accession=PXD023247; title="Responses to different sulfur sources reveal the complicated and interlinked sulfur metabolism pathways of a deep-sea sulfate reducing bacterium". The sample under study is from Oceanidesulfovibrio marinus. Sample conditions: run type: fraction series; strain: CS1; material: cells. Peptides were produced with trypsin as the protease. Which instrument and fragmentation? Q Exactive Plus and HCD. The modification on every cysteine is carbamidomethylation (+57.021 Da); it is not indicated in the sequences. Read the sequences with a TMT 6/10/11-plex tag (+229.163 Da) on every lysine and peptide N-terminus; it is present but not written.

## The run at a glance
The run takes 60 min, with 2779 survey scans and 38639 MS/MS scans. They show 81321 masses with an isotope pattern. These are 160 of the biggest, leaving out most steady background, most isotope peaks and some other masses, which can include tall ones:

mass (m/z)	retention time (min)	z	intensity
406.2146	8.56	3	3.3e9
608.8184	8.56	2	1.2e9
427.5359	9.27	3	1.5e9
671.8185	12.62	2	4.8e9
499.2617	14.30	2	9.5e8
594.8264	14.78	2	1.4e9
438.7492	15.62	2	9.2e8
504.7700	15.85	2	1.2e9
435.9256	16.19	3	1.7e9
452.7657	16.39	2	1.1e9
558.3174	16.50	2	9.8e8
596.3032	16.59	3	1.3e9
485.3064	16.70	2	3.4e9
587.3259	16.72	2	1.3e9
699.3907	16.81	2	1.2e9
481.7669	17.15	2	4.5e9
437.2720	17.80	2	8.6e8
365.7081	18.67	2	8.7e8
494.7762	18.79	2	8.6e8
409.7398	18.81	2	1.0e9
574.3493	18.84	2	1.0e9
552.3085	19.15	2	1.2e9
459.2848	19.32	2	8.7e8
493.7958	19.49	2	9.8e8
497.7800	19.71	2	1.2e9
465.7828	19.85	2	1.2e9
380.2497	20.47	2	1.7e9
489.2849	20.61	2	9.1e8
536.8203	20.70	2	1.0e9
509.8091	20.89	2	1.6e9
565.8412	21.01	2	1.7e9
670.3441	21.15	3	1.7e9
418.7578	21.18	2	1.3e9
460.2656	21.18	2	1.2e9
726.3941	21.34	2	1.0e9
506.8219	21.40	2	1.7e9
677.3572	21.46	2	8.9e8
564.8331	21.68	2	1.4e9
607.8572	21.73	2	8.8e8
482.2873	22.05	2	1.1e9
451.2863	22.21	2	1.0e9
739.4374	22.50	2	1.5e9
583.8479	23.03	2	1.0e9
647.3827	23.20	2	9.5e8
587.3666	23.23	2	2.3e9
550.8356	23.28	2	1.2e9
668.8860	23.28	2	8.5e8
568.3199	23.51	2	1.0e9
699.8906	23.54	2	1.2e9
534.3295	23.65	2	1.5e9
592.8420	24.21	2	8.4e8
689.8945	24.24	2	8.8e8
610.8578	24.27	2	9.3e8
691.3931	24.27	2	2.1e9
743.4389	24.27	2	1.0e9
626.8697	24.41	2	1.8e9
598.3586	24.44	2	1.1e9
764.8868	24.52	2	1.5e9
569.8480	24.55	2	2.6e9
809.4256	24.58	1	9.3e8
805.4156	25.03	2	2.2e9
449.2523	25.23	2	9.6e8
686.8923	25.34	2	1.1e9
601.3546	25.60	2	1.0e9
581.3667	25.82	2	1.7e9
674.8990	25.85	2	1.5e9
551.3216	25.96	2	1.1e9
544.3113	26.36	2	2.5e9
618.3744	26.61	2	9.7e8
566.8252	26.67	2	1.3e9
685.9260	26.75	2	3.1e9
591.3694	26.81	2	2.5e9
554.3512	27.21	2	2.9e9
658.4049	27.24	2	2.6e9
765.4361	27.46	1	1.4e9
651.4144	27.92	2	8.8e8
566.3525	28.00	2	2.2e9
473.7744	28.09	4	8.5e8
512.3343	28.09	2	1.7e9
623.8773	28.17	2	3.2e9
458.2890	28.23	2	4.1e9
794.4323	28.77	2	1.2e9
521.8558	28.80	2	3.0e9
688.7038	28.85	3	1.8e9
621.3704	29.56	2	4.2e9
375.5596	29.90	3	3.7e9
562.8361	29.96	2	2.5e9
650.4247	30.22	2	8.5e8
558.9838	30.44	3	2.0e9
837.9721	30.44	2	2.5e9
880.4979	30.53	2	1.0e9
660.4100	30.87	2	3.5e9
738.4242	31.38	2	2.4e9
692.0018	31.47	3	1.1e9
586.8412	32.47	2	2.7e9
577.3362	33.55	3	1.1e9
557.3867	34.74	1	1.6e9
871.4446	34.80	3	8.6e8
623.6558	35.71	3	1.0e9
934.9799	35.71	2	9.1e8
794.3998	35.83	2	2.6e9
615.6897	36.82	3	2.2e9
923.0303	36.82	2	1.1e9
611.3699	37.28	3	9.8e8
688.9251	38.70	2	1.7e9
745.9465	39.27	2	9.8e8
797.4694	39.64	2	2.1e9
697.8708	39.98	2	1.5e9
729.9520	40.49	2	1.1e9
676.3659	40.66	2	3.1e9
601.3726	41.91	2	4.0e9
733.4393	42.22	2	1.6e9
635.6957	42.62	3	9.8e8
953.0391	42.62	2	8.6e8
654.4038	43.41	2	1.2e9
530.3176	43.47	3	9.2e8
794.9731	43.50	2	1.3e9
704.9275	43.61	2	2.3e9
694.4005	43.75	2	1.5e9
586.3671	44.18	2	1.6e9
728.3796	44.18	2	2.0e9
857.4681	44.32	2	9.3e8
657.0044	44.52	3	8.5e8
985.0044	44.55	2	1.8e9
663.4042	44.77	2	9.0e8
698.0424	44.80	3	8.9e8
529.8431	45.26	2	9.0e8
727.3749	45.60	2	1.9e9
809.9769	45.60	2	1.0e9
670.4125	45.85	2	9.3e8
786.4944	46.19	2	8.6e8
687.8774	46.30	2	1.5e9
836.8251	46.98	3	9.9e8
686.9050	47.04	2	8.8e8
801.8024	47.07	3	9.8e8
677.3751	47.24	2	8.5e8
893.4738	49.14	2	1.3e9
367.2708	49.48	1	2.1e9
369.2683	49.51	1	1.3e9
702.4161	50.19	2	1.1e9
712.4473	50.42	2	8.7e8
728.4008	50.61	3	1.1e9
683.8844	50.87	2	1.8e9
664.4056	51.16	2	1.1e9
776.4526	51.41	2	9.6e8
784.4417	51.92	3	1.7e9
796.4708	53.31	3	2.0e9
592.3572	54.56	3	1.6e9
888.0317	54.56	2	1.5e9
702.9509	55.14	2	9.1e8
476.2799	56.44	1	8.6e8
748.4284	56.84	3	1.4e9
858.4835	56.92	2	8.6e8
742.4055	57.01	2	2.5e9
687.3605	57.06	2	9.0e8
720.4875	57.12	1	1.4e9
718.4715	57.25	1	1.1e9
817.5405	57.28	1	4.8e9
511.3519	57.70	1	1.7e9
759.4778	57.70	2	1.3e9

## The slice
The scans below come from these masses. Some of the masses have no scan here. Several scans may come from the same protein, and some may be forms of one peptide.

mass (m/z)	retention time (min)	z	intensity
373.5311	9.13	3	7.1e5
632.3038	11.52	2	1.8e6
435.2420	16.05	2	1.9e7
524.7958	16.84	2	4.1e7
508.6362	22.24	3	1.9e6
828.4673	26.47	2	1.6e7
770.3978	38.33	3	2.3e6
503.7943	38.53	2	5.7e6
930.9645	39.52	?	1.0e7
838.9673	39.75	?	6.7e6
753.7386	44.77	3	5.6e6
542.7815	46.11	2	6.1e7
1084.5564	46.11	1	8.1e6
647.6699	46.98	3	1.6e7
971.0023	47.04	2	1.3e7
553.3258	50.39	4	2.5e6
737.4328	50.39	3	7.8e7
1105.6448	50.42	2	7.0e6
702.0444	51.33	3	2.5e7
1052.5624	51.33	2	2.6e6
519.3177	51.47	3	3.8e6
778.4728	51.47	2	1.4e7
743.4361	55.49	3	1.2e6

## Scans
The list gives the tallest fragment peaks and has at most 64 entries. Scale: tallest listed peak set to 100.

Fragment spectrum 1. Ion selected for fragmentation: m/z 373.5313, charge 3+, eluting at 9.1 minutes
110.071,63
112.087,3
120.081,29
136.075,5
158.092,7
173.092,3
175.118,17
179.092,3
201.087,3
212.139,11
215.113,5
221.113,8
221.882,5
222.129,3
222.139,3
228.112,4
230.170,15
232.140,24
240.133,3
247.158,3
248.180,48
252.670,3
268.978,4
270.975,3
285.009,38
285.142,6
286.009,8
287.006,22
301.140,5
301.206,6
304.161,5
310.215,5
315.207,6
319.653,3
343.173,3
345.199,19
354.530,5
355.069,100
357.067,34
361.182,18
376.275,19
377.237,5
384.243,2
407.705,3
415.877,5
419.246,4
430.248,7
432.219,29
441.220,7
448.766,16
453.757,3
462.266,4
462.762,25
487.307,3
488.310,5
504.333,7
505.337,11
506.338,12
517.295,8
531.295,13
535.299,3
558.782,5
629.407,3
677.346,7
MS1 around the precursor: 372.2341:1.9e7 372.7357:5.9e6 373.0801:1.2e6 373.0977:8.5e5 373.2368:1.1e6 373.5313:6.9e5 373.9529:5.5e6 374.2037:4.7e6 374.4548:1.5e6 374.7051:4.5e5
Peak identities: {"immonium H": 110.071, "immonium R-NH3": 112.087, "immonium F": 120.081, "y1-NH3": 158.092, "y1": 175.118, "y3++": 221.113, "whole tag": 230.170, "b1": 301.206, "y2": 304.161, "b2": 430.248, "y3": 441.220, "b3": 531.295}
Best match: AETFHER
How sure: 60%
Protein: Rubrerythrin (DQK91_18450, A0A6P1ZBI9), if the peptide is right

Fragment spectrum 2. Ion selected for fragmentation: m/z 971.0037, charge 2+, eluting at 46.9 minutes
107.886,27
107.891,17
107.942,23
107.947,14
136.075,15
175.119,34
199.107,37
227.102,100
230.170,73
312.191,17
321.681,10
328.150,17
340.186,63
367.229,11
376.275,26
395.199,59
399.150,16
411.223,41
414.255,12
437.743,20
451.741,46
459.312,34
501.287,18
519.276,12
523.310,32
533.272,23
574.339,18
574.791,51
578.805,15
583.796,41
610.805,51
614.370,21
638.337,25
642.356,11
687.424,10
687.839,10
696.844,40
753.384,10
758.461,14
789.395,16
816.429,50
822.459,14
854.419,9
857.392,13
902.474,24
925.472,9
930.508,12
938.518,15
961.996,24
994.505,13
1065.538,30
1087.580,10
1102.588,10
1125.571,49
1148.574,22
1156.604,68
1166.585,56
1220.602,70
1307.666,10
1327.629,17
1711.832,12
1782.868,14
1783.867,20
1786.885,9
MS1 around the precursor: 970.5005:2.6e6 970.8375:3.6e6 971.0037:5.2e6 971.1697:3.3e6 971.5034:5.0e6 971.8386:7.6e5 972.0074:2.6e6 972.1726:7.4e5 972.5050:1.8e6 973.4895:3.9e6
Peak identities: {"immonium Y": 136.075, "y1": 175.119, "whole tag": 230.170, "b2": 414.255, "b3": 501.287, "b4": 614.370, "b6": 816.429, "y7": 854.419, "p-H2O++": 961.996, "b9": 1087.580, "y10": 1125.571, "b11": 1307.666, "y12": 1327.629}
Best match: PSSISDSLAGYICSVR
How sure: 99%
Protein: MmgE/PrpD family protein (DQK91_02570, A0A6P1ZNL8)

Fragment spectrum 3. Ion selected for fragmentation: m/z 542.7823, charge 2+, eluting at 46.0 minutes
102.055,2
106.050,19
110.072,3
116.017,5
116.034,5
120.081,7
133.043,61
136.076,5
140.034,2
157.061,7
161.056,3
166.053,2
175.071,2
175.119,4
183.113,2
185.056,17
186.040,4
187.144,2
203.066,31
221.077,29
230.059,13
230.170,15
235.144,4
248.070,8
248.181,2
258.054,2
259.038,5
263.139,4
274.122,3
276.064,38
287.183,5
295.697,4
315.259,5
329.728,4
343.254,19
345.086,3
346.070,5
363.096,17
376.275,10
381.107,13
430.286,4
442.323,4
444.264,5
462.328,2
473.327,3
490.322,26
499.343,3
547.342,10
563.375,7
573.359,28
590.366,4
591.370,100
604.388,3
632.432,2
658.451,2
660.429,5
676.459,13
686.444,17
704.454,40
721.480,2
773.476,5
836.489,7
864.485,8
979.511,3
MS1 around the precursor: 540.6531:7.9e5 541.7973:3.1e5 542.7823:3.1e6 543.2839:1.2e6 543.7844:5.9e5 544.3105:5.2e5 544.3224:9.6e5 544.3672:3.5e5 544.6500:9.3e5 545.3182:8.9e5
Peak identities: {"y1": 106.050, "immonium F": 120.081, "immonium C(cam)": 133.043, "y2-H2O": 203.066, "y2": 221.077, "whole tag": 230.170, "int(CD-CO)": 248.070, "int(IC)": 274.122, "int(CD)": 276.064, "a1": 315.259, "b1": 343.254, "y3-H2O": 363.096, "y3": 381.107, "a2": 462.328, "b2": 490.322, "a3": 563.375, "b3-H2O": 573.359, "b3": 591.370, "a4": 676.459, "b4-H2O": 686.444, "b4": 704.454, "a5": 836.489, "b5": 864.485, "b6": 979.511}
Best match: LFTICDS
How sure: 99%
Protein: MmgE/PrpD family protein (DQK91_02570, A0A6P1ZNL8)

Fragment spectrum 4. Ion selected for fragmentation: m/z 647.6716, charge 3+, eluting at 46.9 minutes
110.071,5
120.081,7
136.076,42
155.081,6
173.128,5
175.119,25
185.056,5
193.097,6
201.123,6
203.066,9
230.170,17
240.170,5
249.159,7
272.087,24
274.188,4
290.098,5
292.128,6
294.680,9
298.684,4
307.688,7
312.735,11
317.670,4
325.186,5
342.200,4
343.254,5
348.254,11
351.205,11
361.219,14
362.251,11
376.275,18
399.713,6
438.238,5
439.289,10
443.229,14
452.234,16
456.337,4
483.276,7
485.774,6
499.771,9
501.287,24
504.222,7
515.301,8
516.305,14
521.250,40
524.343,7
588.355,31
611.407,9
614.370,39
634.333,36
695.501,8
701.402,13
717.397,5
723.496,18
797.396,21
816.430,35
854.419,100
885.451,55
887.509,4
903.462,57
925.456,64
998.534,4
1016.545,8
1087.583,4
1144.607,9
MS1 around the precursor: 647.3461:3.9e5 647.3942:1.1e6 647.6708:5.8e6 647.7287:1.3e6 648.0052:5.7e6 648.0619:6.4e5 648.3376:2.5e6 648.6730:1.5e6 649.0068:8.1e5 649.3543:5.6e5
Same neutral mass as scan 2, in a different charge state and at about the same time. Shared peaks include scan 2's b3, b4, b6, b9, y1 and y7.
Peak identities: {"immonium Y": 136.076, "int(SI-CO)": 173.128, "y1": 175.119, "int(SD-H2O)": 185.056, "int(SI)": 201.123, "int(SD)": 203.066, "whole tag": 230.170, "int(SDS-H2O)": 272.087, "y2": 274.188, "int(SDS)": 290.098, "int(AGY)": 292.128, "y5++": 317.670, "y3": 361.219, "b3-H2O": 483.276, "b3": 501.287, "y4-NH3": 504.222, "y4": 521.250, "b4": 614.370, "y5": 634.333, "b5": 701.402, "y6": 797.396, "b6": 816.430, "y7": 854.419, "b7-H2O": 885.451, "b7": 903.462, "y8": 925.456, "b8-H2O": 998.534, "b8": 1016.545, "b9": 1087.583, "b10": 1144.607}
Best match: PSSISDSLAGYICSVR
How sure: 99%
Protein: MmgE/PrpD family protein (DQK91_02570, A0A6P1ZNL8)

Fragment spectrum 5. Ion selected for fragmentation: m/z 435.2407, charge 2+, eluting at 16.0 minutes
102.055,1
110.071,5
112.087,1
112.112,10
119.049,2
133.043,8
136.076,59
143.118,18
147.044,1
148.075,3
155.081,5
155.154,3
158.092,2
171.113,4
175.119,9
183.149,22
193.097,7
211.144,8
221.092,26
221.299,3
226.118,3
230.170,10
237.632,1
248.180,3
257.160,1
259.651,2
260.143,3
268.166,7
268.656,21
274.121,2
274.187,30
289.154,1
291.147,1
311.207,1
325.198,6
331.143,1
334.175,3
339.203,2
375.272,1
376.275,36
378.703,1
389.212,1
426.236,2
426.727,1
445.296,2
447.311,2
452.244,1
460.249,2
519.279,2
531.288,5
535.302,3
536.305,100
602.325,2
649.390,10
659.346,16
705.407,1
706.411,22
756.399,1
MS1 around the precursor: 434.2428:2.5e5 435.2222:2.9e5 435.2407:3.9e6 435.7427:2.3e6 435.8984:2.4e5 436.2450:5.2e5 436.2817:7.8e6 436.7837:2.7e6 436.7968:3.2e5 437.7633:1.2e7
Peak identities: no assignments
Best match: no reliable match

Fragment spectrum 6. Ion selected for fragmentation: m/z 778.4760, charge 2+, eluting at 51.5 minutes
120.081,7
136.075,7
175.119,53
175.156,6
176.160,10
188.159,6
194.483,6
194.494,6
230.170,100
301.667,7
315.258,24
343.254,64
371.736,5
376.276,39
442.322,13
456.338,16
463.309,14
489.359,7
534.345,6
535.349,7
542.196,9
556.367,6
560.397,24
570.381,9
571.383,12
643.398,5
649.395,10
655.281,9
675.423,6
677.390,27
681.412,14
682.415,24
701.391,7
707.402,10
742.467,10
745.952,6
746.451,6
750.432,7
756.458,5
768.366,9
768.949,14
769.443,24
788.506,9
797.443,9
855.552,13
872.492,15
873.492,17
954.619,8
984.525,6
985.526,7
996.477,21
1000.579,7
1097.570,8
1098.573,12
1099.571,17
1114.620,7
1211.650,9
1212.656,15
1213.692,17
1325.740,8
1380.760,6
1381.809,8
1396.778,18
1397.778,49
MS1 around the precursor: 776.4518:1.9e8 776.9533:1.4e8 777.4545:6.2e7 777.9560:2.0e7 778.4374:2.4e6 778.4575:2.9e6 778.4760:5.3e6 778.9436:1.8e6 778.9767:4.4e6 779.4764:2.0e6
Peak identities: {"y1": 175.119, "whole tag": 230.170, "a1": 315.258, "b1": 343.254, "b2": 442.322, "b3": 556.367, "b4": 643.398, "y6": 701.391, "b5": 742.467, "y7-NH3": 797.443, "b6": 855.552, "b7": 954.619, "y9": 1000.579, "y10": 1114.620, "y11": 1213.692, "b11": 1381.809}
Best match: LVNSVLVQALDR
How sure: 99%
Protein: General secretion pathway protein GspE (DQK91_08705, A0A6P1ZHJ6)

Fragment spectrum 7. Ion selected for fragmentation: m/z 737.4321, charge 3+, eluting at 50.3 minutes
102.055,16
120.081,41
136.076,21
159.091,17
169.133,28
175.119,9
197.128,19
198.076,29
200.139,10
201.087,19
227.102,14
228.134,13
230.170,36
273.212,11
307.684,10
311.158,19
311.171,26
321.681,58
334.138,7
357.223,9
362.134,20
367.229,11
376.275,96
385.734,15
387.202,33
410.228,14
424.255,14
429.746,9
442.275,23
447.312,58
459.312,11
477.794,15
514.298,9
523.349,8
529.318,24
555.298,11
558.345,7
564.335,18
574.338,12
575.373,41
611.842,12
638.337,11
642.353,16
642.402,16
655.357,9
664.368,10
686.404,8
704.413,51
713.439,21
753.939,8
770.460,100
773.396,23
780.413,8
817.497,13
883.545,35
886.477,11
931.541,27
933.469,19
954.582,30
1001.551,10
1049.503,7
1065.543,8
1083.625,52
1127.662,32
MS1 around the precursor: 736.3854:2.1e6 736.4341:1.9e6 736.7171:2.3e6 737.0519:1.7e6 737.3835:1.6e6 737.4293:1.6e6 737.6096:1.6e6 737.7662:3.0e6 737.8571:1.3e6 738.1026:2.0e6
Peak identities: {"immonium E": 102.055, "int(PV-CO)": 169.133, "int(PV)": 197.128, "int(NL-CO)": 200.139, "int(AE)": 201.087, "int(EP)": 227.102, "int(NL)": 228.134, "whole tag": 230.170, "a1": 273.212, "int(PVN)": 311.171, "y1": 376.275, "int(PVNL)": 424.255, "y2": 447.312, "b3": 529.318, "y3-NH3": 558.345, "y8++": 564.335, "y3": 575.373, "b4": 642.402, "y10++": 664.368, "y4-H2O": 686.404, "y4": 704.413, "b5": 713.439, "b6": 770.460, "y5": 817.497, "b7": 883.545, "y6": 931.541, "b8": 954.582, "b9": 1083.625, "y8": 1127.662}
Best match: AIDIAGIAEPVNLEQAK
How sure: 99%
Protein: MmgE/PrpD family protein (DQK91_02570, A0A6P1ZNL8)

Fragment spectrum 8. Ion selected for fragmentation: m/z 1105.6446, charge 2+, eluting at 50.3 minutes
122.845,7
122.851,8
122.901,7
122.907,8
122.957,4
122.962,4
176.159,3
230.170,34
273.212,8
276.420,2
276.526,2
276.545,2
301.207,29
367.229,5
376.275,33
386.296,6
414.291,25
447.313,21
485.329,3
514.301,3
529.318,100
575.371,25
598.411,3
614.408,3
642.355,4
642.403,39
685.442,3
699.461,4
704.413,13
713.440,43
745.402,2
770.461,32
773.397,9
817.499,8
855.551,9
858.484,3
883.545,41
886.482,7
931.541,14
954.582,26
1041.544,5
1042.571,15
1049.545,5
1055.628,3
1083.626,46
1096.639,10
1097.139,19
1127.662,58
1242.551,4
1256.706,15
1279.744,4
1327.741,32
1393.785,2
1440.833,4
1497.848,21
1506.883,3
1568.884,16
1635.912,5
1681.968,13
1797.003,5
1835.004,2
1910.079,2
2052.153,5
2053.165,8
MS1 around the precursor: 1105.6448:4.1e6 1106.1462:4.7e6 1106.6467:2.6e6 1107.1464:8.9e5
Same neutral mass as scan 7, in a different charge state and at about the same time. Recurring here: that scan's b9, y1, y2, y3, y4, y5, y6 and y8.
Peak identities: {"whole tag": 230.170, "a1": 273.212, "b1": 301.207, "y1": 376.275, "a2": 386.296, "b2": 414.291, "y2": 447.313, "b3": 529.318, "y3": 575.371, "a4": 614.408, "b4": 642.403, "a5": 685.442, "y4": 704.413, "b5": 713.440, "b6": 770.461, "y5": 817.499, "a7": 855.551, "b7": 883.545, "y6": 931.541, "b8": 954.582, "a9": 1055.628, "b9": 1083.626, "p-H2O++": 1096.639, "p-NH3++": 1097.139, "y8": 1127.662, "y9": 1256.706, "b11": 1279.744, "y10": 1327.741, "b12": 1393.785, "y11": 1440.833, "y12": 1497.848, "b13": 1506.883, "y13": 1568.884, "b14": 1635.912, "y14": 1681.968, "y15": 1797.003, "b16": 1835.004, "y16": 1910.079}
Best match: AIDIAGIAEPVNLEQAK
How sure: 99%
Protein: MmgE/PrpD family protein (DQK91_02570, A0A6P1ZNL8)

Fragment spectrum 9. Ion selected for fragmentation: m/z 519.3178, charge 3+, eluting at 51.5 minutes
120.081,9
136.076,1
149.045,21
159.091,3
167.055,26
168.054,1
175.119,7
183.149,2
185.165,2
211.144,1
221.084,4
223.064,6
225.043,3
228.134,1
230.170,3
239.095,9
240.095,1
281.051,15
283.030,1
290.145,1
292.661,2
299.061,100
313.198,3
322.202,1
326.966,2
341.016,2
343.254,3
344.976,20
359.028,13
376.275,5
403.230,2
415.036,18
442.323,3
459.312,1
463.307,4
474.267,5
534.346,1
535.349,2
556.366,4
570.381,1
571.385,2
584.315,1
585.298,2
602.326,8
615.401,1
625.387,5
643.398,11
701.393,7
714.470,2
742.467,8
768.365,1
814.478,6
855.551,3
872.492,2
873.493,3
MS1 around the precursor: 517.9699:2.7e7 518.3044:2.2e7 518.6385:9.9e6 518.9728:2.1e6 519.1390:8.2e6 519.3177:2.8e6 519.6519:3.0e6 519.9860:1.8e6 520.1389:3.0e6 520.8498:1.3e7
The same neutral mass as scan 6, in a different charge state and at about the same time. The peaks in common include that scan's b1, b2, b3, b4, b5, b6, y1 and y6.
Peak identities: {"y1": 175.119, "whole tag": 230.170, "y2": 290.145, "y5-H2O++": 292.661, "b1": 343.254, "y3": 403.230, "b2": 442.323, "y4": 474.267, "b3": 556.366, "y5-H2O": 584.315, "y5-NH3": 585.298, "y5": 602.326, "a4": 615.401, "b4-H2O": 625.387, "b4": 643.398, "y6": 701.393, "a5": 714.470, "b5": 742.467, "y7": 814.478, "b6": 855.551}
Best match: LVNSVLVQALDR
How sure: 99%
Protein: General secretion pathway protein GspE (DQK91_08705, A0A6P1ZHJ6)

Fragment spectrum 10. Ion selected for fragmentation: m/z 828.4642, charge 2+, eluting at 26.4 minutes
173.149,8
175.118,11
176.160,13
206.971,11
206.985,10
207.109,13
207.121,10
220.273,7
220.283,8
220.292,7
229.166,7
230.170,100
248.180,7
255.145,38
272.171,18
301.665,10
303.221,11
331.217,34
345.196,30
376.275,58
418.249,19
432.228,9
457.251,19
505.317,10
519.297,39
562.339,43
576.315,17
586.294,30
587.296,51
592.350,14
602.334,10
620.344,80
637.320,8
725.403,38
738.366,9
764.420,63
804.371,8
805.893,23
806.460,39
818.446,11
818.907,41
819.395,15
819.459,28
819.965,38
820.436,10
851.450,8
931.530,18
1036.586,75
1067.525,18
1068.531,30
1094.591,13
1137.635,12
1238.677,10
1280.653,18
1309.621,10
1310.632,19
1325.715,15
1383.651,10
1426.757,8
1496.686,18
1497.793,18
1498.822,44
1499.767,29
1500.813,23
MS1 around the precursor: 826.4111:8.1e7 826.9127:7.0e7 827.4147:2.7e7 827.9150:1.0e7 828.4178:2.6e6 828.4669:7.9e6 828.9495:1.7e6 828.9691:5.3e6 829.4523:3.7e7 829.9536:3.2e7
Peak identities: {"whole tag": 230.170, "a1": 303.221, "b1": 331.217, "y1": 376.275, "b2": 418.249, "y2": 505.317, "b3": 519.297, "y3": 562.339, "a4": 592.350, "b4-H2O": 602.334, "b4": 620.344, "y4": 725.403, "b6": 818.446, "p-H2O++": 819.459, "p-H2O++ 13C": 819.965, "b7": 931.530, "y7": 1036.586, "b8": 1094.591, "y8": 1137.635, "y9": 1238.677, "b10": 1280.653, "y10": 1325.715}
Best match: TSTTPTIYGEK
How sure: 99%
Protein: General secretion pathway protein GspE (DQK91_08705, A0A6P1ZHJ6)

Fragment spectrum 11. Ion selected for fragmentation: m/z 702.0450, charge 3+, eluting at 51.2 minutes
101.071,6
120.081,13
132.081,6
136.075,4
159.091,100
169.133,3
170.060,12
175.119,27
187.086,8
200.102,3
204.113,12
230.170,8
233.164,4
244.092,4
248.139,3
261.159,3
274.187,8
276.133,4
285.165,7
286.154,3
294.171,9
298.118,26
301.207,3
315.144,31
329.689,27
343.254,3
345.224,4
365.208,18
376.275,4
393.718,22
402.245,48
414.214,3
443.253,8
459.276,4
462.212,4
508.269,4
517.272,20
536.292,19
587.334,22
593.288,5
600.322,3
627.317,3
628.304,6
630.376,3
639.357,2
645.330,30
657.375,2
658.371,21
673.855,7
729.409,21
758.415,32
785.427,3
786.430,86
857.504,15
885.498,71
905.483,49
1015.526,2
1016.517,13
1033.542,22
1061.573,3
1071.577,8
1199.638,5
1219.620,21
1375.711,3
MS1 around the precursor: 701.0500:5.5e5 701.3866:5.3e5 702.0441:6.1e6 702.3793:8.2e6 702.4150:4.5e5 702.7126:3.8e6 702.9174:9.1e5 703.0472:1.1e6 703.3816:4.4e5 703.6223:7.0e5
Peak identities: {"immonium Q": 101.071, "immonium F": 120.081, "immonium W": 159.091, "y1": 175.119, "int(QA)": 200.102, "whole tag": 230.170, "int(FL-CO)": 233.164, "int(QD)": 244.092, "int(QF-CO)": 248.139, "int(FL)": 261.159, "y2": 274.187, "int(QF)": 276.133, "int(VW)": 286.154, "b1": 301.207, "int(WQ)": 315.144, "y3": 345.224, "y4": 402.245, "int(VWQ)": 414.214, "b3": 459.276, "int(WQF)": 462.212, "y9-H2O++": 508.269, "y5": 517.272, "b4": 587.334, "y6-H2O": 627.317, "y6-NH3": 628.304, "a5": 630.376, "y6": 645.330, "b5": 658.371, "b6": 729.409, "y7": 758.415, "b7": 786.430, "a8": 857.504, "b8": 885.498, "y8": 905.483, "y9-H2O": 1015.526, "y9-NH3": 1016.517, "y9": 1033.542, "b9": 1071.577, "b10": 1199.638, "y10": 1219.620, "y12": 1375.711}
Best match: AGTQAAGVWQFLQDGAVR
How sure: 99%
Protein: MmgE/PrpD family protein (DQK91_02570, A0A6P1ZNL8)

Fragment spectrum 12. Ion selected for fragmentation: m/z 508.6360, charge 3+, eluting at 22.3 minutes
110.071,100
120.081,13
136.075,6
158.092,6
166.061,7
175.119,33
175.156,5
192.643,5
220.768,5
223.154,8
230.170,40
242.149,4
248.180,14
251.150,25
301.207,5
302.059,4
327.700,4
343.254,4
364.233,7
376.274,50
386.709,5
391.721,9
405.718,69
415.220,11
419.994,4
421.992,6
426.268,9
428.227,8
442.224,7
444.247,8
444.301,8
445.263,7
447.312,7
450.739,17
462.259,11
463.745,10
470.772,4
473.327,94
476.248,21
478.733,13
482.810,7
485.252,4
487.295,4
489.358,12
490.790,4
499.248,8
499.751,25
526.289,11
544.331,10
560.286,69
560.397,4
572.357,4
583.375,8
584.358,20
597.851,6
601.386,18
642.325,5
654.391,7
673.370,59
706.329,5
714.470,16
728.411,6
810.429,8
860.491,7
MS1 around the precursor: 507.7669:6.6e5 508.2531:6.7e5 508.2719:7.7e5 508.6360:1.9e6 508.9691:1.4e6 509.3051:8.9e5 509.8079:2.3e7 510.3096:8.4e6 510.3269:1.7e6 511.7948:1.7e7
Peak identities: {"immonium H": 110.071, "int(IH-CO)": 223.154, "whole tag": 230.170, "int(IQ)": 242.149, "int(IH)": 251.150, "int(IHI)": 364.233, "y1": 376.274, "b6++": 405.718, "y5++": 426.268, "b3": 445.263, "b7++": 462.259, "y2": 473.327, "y6++": 482.810, "b8++": 526.289, "b4": 560.286, "y3-H2O": 583.375, "y3-NH3": 584.358, "y3": 601.386, "b5": 673.370, "y4": 714.470, "b6": 810.429}
Best match: GASDIHIQPK
How sure: 99%
Protein: General secretion pathway protein GspE (DQK91_08705, A0A6P1ZHJ6)

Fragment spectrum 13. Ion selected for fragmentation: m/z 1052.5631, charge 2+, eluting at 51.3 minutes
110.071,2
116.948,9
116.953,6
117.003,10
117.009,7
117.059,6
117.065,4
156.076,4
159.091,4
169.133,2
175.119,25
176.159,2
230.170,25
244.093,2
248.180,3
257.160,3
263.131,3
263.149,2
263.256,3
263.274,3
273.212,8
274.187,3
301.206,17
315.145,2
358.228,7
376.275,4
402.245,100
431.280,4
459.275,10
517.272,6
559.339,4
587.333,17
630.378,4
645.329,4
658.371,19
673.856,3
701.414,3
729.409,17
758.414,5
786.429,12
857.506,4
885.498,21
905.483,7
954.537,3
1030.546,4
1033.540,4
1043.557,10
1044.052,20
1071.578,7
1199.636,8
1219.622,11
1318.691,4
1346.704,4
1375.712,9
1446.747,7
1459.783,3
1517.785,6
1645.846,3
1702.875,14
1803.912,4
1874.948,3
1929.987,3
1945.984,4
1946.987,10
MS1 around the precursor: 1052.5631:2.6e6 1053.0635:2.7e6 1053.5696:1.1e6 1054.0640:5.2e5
The same neutral mass as scan 11, at another charge and at about the same time. Shared peaks include that scan's y4, y5, y6, y7, y8, y9, y10 and y12.
Peak identities: {"immonium W": 159.091, "y1": 175.119, "whole tag": 230.170, "int(QD)": 244.093, "y2-NH3": 257.160, "a1": 273.212, "y2": 274.187, "b1": 301.206, "int(WQ)": 315.145, "b2": 358.228, "y4": 402.245, "a3": 431.280, "b3": 459.275, "y5": 517.272, "a4": 559.339, "b4": 587.333, "a5": 630.378, "y6": 645.329, "b5": 658.371, "a6": 701.414, "b6": 729.409, "y7": 758.414, "b7": 786.429, "a8": 857.506, "b8": 885.498, "y8": 905.483, "y9": 1033.540, "p-H2O++": 1043.557, "p-NH3++": 1044.052, "b9": 1071.578, "b10": 1199.636, "y10": 1219.622, "y11": 1318.691, "b11": 1346.704, "y12": 1375.712, "y13": 1446.747, "b12": 1459.783, "y14": 1517.785, "y15": 1645.846, "b14": 1702.875, "y17": 1803.912, "b17": 1929.987}
Best match: AGTQAAGVWQFLQDGAVR
How sure: 99%
Protein: MmgE/PrpD family protein (DQK91_02570, A0A6P1ZNL8)

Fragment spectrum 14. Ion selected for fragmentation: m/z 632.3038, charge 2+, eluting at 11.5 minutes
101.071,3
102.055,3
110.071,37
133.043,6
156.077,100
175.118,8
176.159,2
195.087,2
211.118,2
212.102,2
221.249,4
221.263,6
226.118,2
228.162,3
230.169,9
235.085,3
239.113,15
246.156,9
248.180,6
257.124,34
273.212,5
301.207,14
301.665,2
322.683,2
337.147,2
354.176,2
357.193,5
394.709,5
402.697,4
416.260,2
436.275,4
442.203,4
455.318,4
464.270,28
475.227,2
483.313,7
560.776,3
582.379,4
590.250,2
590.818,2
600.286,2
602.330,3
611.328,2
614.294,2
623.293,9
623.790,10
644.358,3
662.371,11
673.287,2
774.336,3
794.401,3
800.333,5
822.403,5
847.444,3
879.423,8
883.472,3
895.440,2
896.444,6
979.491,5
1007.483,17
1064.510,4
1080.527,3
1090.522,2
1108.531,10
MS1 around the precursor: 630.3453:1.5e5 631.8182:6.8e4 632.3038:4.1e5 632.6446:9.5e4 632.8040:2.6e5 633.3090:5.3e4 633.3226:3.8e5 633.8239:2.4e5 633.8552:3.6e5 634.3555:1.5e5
Peak identities: {"immonium Q": 101.071, "immonium H": 110.071, "immonium C(cam)": 133.043, "y1": 156.077, "whole tag": 230.169, "y2-H2O": 239.113, "y2": 257.124, "a1": 273.212, "b1": 301.207, "a2": 436.275, "y4": 442.203, "b2": 464.270, "p-H2O++": 623.293, "p-NH3++": 623.790, "b4-H2O": 644.358, "b4": 662.371, "a5": 794.401, "y7": 800.333, "b5": 822.403, "b6": 879.423, "a7": 979.491, "b7": 1007.483, "a8": 1080.527, "b8-H2O": 1090.522, "b8": 1108.531}
Best match: AYPTCGQTH
How sure: 99%
Protein: MmgE/PrpD family protein (DQK91_02570, A0A6P1ZNL8)

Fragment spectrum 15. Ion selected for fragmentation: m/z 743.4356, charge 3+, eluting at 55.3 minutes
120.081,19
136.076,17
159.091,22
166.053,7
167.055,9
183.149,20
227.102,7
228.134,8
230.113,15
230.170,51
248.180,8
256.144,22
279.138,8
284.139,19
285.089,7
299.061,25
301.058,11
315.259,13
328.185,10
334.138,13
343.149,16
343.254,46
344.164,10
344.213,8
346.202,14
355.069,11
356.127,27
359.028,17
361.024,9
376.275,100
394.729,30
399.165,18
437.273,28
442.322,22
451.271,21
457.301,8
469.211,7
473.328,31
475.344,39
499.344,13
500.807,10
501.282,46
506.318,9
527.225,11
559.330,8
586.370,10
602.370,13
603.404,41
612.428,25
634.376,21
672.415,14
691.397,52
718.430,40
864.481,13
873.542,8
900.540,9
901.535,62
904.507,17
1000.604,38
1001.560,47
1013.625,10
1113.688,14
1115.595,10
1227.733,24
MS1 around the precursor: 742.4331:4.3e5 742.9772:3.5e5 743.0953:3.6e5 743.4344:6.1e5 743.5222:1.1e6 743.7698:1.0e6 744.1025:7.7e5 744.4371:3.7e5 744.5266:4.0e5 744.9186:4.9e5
Peak identities: {"immonium Y": 136.076, "immonium W": 159.091, "int(LN)": 228.134, "whole tag": 230.170, "int(PW-CO)": 256.144, "int(PW)": 284.139, "a1": 315.259, "b1": 343.254, "y1": 376.275, "int(PWD)": 399.165, "y2": 475.344, "y6++": 501.282, "b2": 506.318, "int(PWDQ)": 527.225, "y3-NH3": 586.370, "y3": 603.404, "b3": 634.376, "b4": 691.397, "y4": 718.430, "a6": 873.542, "b6": 901.535, "y5": 904.507, "b7": 1000.604, "y6": 1001.560, "b8": 1113.688, "y7": 1115.595, "b9": 1227.733}
Best match: LYQGPIVLNPWDQVK
How sure: 99%
Protein: Alpha-S2-casein (CSN1S2, P02663, Bos taurus), a common contaminant

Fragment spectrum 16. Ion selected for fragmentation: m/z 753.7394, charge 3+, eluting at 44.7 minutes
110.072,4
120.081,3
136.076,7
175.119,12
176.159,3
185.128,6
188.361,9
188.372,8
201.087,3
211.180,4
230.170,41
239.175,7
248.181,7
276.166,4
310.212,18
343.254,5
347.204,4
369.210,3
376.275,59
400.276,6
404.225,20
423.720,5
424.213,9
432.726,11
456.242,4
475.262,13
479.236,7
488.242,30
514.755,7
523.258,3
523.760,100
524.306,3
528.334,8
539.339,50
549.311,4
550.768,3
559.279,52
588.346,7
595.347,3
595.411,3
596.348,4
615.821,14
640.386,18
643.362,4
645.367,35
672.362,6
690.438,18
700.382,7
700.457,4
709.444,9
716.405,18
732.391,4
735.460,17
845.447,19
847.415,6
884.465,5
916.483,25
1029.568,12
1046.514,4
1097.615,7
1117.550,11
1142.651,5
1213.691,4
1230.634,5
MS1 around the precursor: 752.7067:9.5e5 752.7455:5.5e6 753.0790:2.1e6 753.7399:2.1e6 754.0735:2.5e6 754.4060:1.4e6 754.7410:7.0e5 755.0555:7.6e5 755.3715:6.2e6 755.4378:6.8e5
Peak identities: {"y1": 175.119, "whole tag": 230.170, "y2": 276.166, "y3": 347.204, "b2": 400.276, "y4": 404.225, "y5": 475.262, "b3": 528.334, "y6": 588.346, "b4": 643.362, "y7": 645.367, "b5": 700.382, "y8": 716.405, "y9": 845.447, "b6": 847.415, "y10": 916.483, "y11": 1029.568, "b8": 1046.514, "b9": 1117.550, "y12": 1142.651, "y13": 1213.691, "b10": 1230.634}
Best match: AVQN(+0.98)GM(+15.99)QAALLAEAGIAGATR
How sure: 99%
Protein: MmgE/PrpD family protein (DQK91_02570, A0A6P1ZNL8)

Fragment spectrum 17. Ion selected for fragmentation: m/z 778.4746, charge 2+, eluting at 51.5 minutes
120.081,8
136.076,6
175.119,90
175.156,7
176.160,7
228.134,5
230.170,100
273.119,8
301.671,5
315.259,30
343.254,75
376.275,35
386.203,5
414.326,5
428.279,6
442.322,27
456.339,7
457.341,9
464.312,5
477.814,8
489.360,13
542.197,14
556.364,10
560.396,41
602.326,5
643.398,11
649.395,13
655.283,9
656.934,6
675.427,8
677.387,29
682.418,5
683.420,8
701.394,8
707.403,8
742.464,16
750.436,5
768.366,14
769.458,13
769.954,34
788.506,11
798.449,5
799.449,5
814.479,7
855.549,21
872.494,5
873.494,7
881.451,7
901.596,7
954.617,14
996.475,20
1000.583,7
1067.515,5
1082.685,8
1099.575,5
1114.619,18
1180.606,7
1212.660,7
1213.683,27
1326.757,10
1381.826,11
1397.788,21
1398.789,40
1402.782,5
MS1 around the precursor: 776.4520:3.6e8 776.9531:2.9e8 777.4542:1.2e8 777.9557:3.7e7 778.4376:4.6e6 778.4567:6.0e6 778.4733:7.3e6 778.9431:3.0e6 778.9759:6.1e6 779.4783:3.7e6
The same precursor as scan 6 and at about the same time. The peaks in common include scan 6's b6, b7, b11, y1, y6, y9, y10 and y11.
Peak identities: {"y1": 175.119, "int(VQ)": 228.134, "whole tag": 230.170, "y2-NH3": 273.119, "a1": 315.259, "b1": 343.254, "y3-NH3": 386.203, "a2": 414.326, "b2": 442.322, "b3": 556.364, "y5": 602.326, "b4": 643.398, "y6": 701.394, "b5": 742.464, "p-NH3++": 769.954, "y7": 814.479, "b6": 855.549, "b7": 954.617, "y9": 1000.583, "b8": 1082.685, "y10": 1114.619, "y11": 1213.683, "b11": 1381.826}
Best match: LVNSVLVQALDR
How sure: 99%
Protein: General secretion pathway protein GspE (DQK91_08705, A0A6P1ZHJ6)

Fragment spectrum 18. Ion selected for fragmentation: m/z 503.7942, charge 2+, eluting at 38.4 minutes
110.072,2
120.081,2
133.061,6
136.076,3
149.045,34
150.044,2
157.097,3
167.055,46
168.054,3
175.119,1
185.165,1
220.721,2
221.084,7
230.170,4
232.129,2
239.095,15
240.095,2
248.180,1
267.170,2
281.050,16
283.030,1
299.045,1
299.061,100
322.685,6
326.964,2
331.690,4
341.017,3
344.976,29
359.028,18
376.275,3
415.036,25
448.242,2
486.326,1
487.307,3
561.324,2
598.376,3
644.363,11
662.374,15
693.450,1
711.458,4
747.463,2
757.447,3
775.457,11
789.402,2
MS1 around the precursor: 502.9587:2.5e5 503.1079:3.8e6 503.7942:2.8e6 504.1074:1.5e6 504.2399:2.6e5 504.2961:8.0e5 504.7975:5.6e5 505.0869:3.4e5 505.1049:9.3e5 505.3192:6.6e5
Peak identities: {"y2": 133.061, "whole tag": 230.170, "y3": 232.129, "b2": 448.242, "b3": 561.324, "b4-CH4SO": 598.376, "b4-H2O": 644.363, "b4": 662.374, "b5-CH4SO": 711.458, "a5": 747.463, "b5-H2O": 757.447, "b5": 775.457}
Best match: M(+15.99)ALTLVGG
How sure: 90%
Protein: Flagellin (DQK91_13345, A0A6P1ZGJ6)

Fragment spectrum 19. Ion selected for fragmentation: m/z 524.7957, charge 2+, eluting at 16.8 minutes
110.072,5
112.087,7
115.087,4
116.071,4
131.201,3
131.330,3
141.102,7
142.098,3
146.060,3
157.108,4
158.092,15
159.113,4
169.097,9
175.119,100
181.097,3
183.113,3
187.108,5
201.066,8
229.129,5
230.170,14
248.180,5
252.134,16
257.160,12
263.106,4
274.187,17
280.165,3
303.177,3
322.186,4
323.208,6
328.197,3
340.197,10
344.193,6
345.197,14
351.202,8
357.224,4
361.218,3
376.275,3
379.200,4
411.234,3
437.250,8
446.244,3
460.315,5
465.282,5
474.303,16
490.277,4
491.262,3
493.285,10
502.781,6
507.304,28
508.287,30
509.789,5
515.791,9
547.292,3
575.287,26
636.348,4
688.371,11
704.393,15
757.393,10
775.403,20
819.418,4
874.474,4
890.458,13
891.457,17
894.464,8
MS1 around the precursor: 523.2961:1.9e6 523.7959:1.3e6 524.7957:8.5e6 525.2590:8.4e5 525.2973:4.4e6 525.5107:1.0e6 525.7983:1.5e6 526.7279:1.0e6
Peak identities: {"immonium R-NH3": 112.087, "y1-H2O": 157.108, "y1-NH3": 158.092, "int(SV-CO)": 159.113, "int(SV-H2O)": 169.097, "y1": 175.119, "int(SV)": 187.108, "whole tag": 230.170, "y2-NH3": 257.160, "y2": 274.187, "y3-NH3": 344.193, "b1": 345.197, "y3": 361.218, "b2": 446.244, "y4": 474.303, "p-H2O++": 515.791, "a3": 547.292, "b3": 575.287, "b4": 688.371, "y6": 704.393, "b5-H2O": 757.393, "b5": 775.403, "b6": 874.474}
Best match: DTEISVR
How sure: 99%
Protein: General secretion pathway protein GspE (DQK91_08705, A0A6P1ZHJ6)

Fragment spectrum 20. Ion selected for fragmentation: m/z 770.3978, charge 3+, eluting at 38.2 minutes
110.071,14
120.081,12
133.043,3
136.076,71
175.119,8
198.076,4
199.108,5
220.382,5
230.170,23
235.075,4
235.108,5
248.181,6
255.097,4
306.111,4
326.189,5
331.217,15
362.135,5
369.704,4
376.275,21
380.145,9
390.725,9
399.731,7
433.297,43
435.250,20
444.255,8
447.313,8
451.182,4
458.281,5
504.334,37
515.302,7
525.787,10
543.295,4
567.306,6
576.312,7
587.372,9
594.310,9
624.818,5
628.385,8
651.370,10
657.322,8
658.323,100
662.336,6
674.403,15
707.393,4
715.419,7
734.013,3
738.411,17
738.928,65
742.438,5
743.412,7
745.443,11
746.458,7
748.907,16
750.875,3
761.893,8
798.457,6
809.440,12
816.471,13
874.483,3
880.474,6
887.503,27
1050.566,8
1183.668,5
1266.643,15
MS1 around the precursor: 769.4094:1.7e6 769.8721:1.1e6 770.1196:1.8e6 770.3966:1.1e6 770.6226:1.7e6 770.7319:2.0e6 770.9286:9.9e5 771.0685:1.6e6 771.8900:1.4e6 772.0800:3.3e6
Peak identities: {"immonium Y": 136.076, "whole tag": 230.170, "int(ASM(+15.99))": 306.111, "y4++": 326.189, "int(YTD-H2O)": 362.135, "y5++": 369.704, "y1": 376.275, "int(YTD)": 380.145, "y2": 433.297, "int(AYTD)": 451.182, "y3": 504.334, "b3": 515.302, "y4-CH4SO": 587.372, "b4": 628.385, "y4": 651.370, "y5-CH4SO": 674.403, "b5": 715.419, "y6-CH4SO": 745.443, "b6-H2O": 798.457, "y6": 809.440, "b6": 816.471, "y7": 880.474, "b7": 887.503, "b8": 1050.566, "b10": 1266.643}
Best match: GVELSTAYTDYAASM(+15.99)AGK
How sure: 99%
Protein: MmgE/PrpD family protein (DQK91_02570, A0A6P1ZNL8)

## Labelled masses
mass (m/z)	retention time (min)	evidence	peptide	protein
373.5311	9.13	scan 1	AETFHER (uncertain)	Rubrerythrin (A0A6P1ZBI9), if the peptide is right
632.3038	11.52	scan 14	AYPTCGQTH	MmgE/PrpD family protein (A0A6P1ZNL8)
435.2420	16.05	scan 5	not assigned	-
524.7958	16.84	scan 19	DTEISVR	General secretion pathway protein GspE (A0A6P1ZHJ6)
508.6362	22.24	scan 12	GASDIHIQPK	General secretion pathway protein GspE (A0A6P1ZHJ6)
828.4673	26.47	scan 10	TSTTPTIYGEK	General secretion pathway protein GspE (A0A6P1ZHJ6)
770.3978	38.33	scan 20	GVELSTAYTDYAASM(+15.99)AGK	MmgE/PrpD family protein (A0A6P1ZNL8)
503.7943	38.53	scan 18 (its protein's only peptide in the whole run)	M(+15.99)ALTLVGG	Flagellin (A0A6P1ZGJ6) (rests on one peptide)
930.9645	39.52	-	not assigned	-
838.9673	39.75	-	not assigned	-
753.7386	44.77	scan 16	AVQN(+0.98)GM(+15.99)QAALLAEAGIAGATR	MmgE/PrpD family protein (A0A6P1ZNL8)
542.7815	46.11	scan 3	LFTICDS	MmgE/PrpD family protein (A0A6P1ZNL8)
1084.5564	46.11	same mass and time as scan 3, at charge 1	LFTICDS	MmgE/PrpD family protein (A0A6P1ZNL8)
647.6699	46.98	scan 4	PSSISDSLAGYICSVR	MmgE/PrpD family protein (A0A6P1ZNL8)
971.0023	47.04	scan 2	PSSISDSLAGYICSVR	MmgE/PrpD family protein (A0A6P1ZNL8)
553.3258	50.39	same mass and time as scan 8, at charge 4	AIDIAGIAEPVNLEQAK	MmgE/PrpD family protein (A0A6P1ZNL8)
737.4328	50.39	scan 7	AIDIAGIAEPVNLEQAK	MmgE/PrpD family protein (A0A6P1ZNL8)
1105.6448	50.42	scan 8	AIDIAGIAEPVNLEQAK	MmgE/PrpD family protein (A0A6P1ZNL8)
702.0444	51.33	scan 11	AGTQAAGVWQFLQDGAVR	MmgE/PrpD family protein (A0A6P1ZNL8)
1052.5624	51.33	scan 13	AGTQAAGVWQFLQDGAVR	MmgE/PrpD family protein (A0A6P1ZNL8)
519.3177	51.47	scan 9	LVNSVLVQALDR	General secretion pathway protein GspE (A0A6P1ZHJ6)
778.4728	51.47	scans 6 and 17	LVNSVLVQALDR	General secretion pathway protein GspE (A0A6P1ZHJ6)
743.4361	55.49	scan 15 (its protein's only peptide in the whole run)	LYQGPIVLNPWDQVK	CSN1S2 of Bos taurus, a contaminant (rests on one peptide)

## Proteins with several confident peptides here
- Scans 2, 3, 4, 7, 8, 11, 13, 14, 16 and 20: 7 peptides of MmgE/PrpD family protein (DQK91_02570, A0A6P1ZNL8). These scans cover residues 2-17, 45-62, 185-202, 211-231, 269-277, 308-324 and 449-455 of its 455 residues.
- Scans 6, 9, 10, 12, 17 and 19: 4 peptides of General secretion pathway protein GspE (DQK91_08705, A0A6P1ZHJ6). These scans cover residues 209-230 and 287-304 of its 588 residues.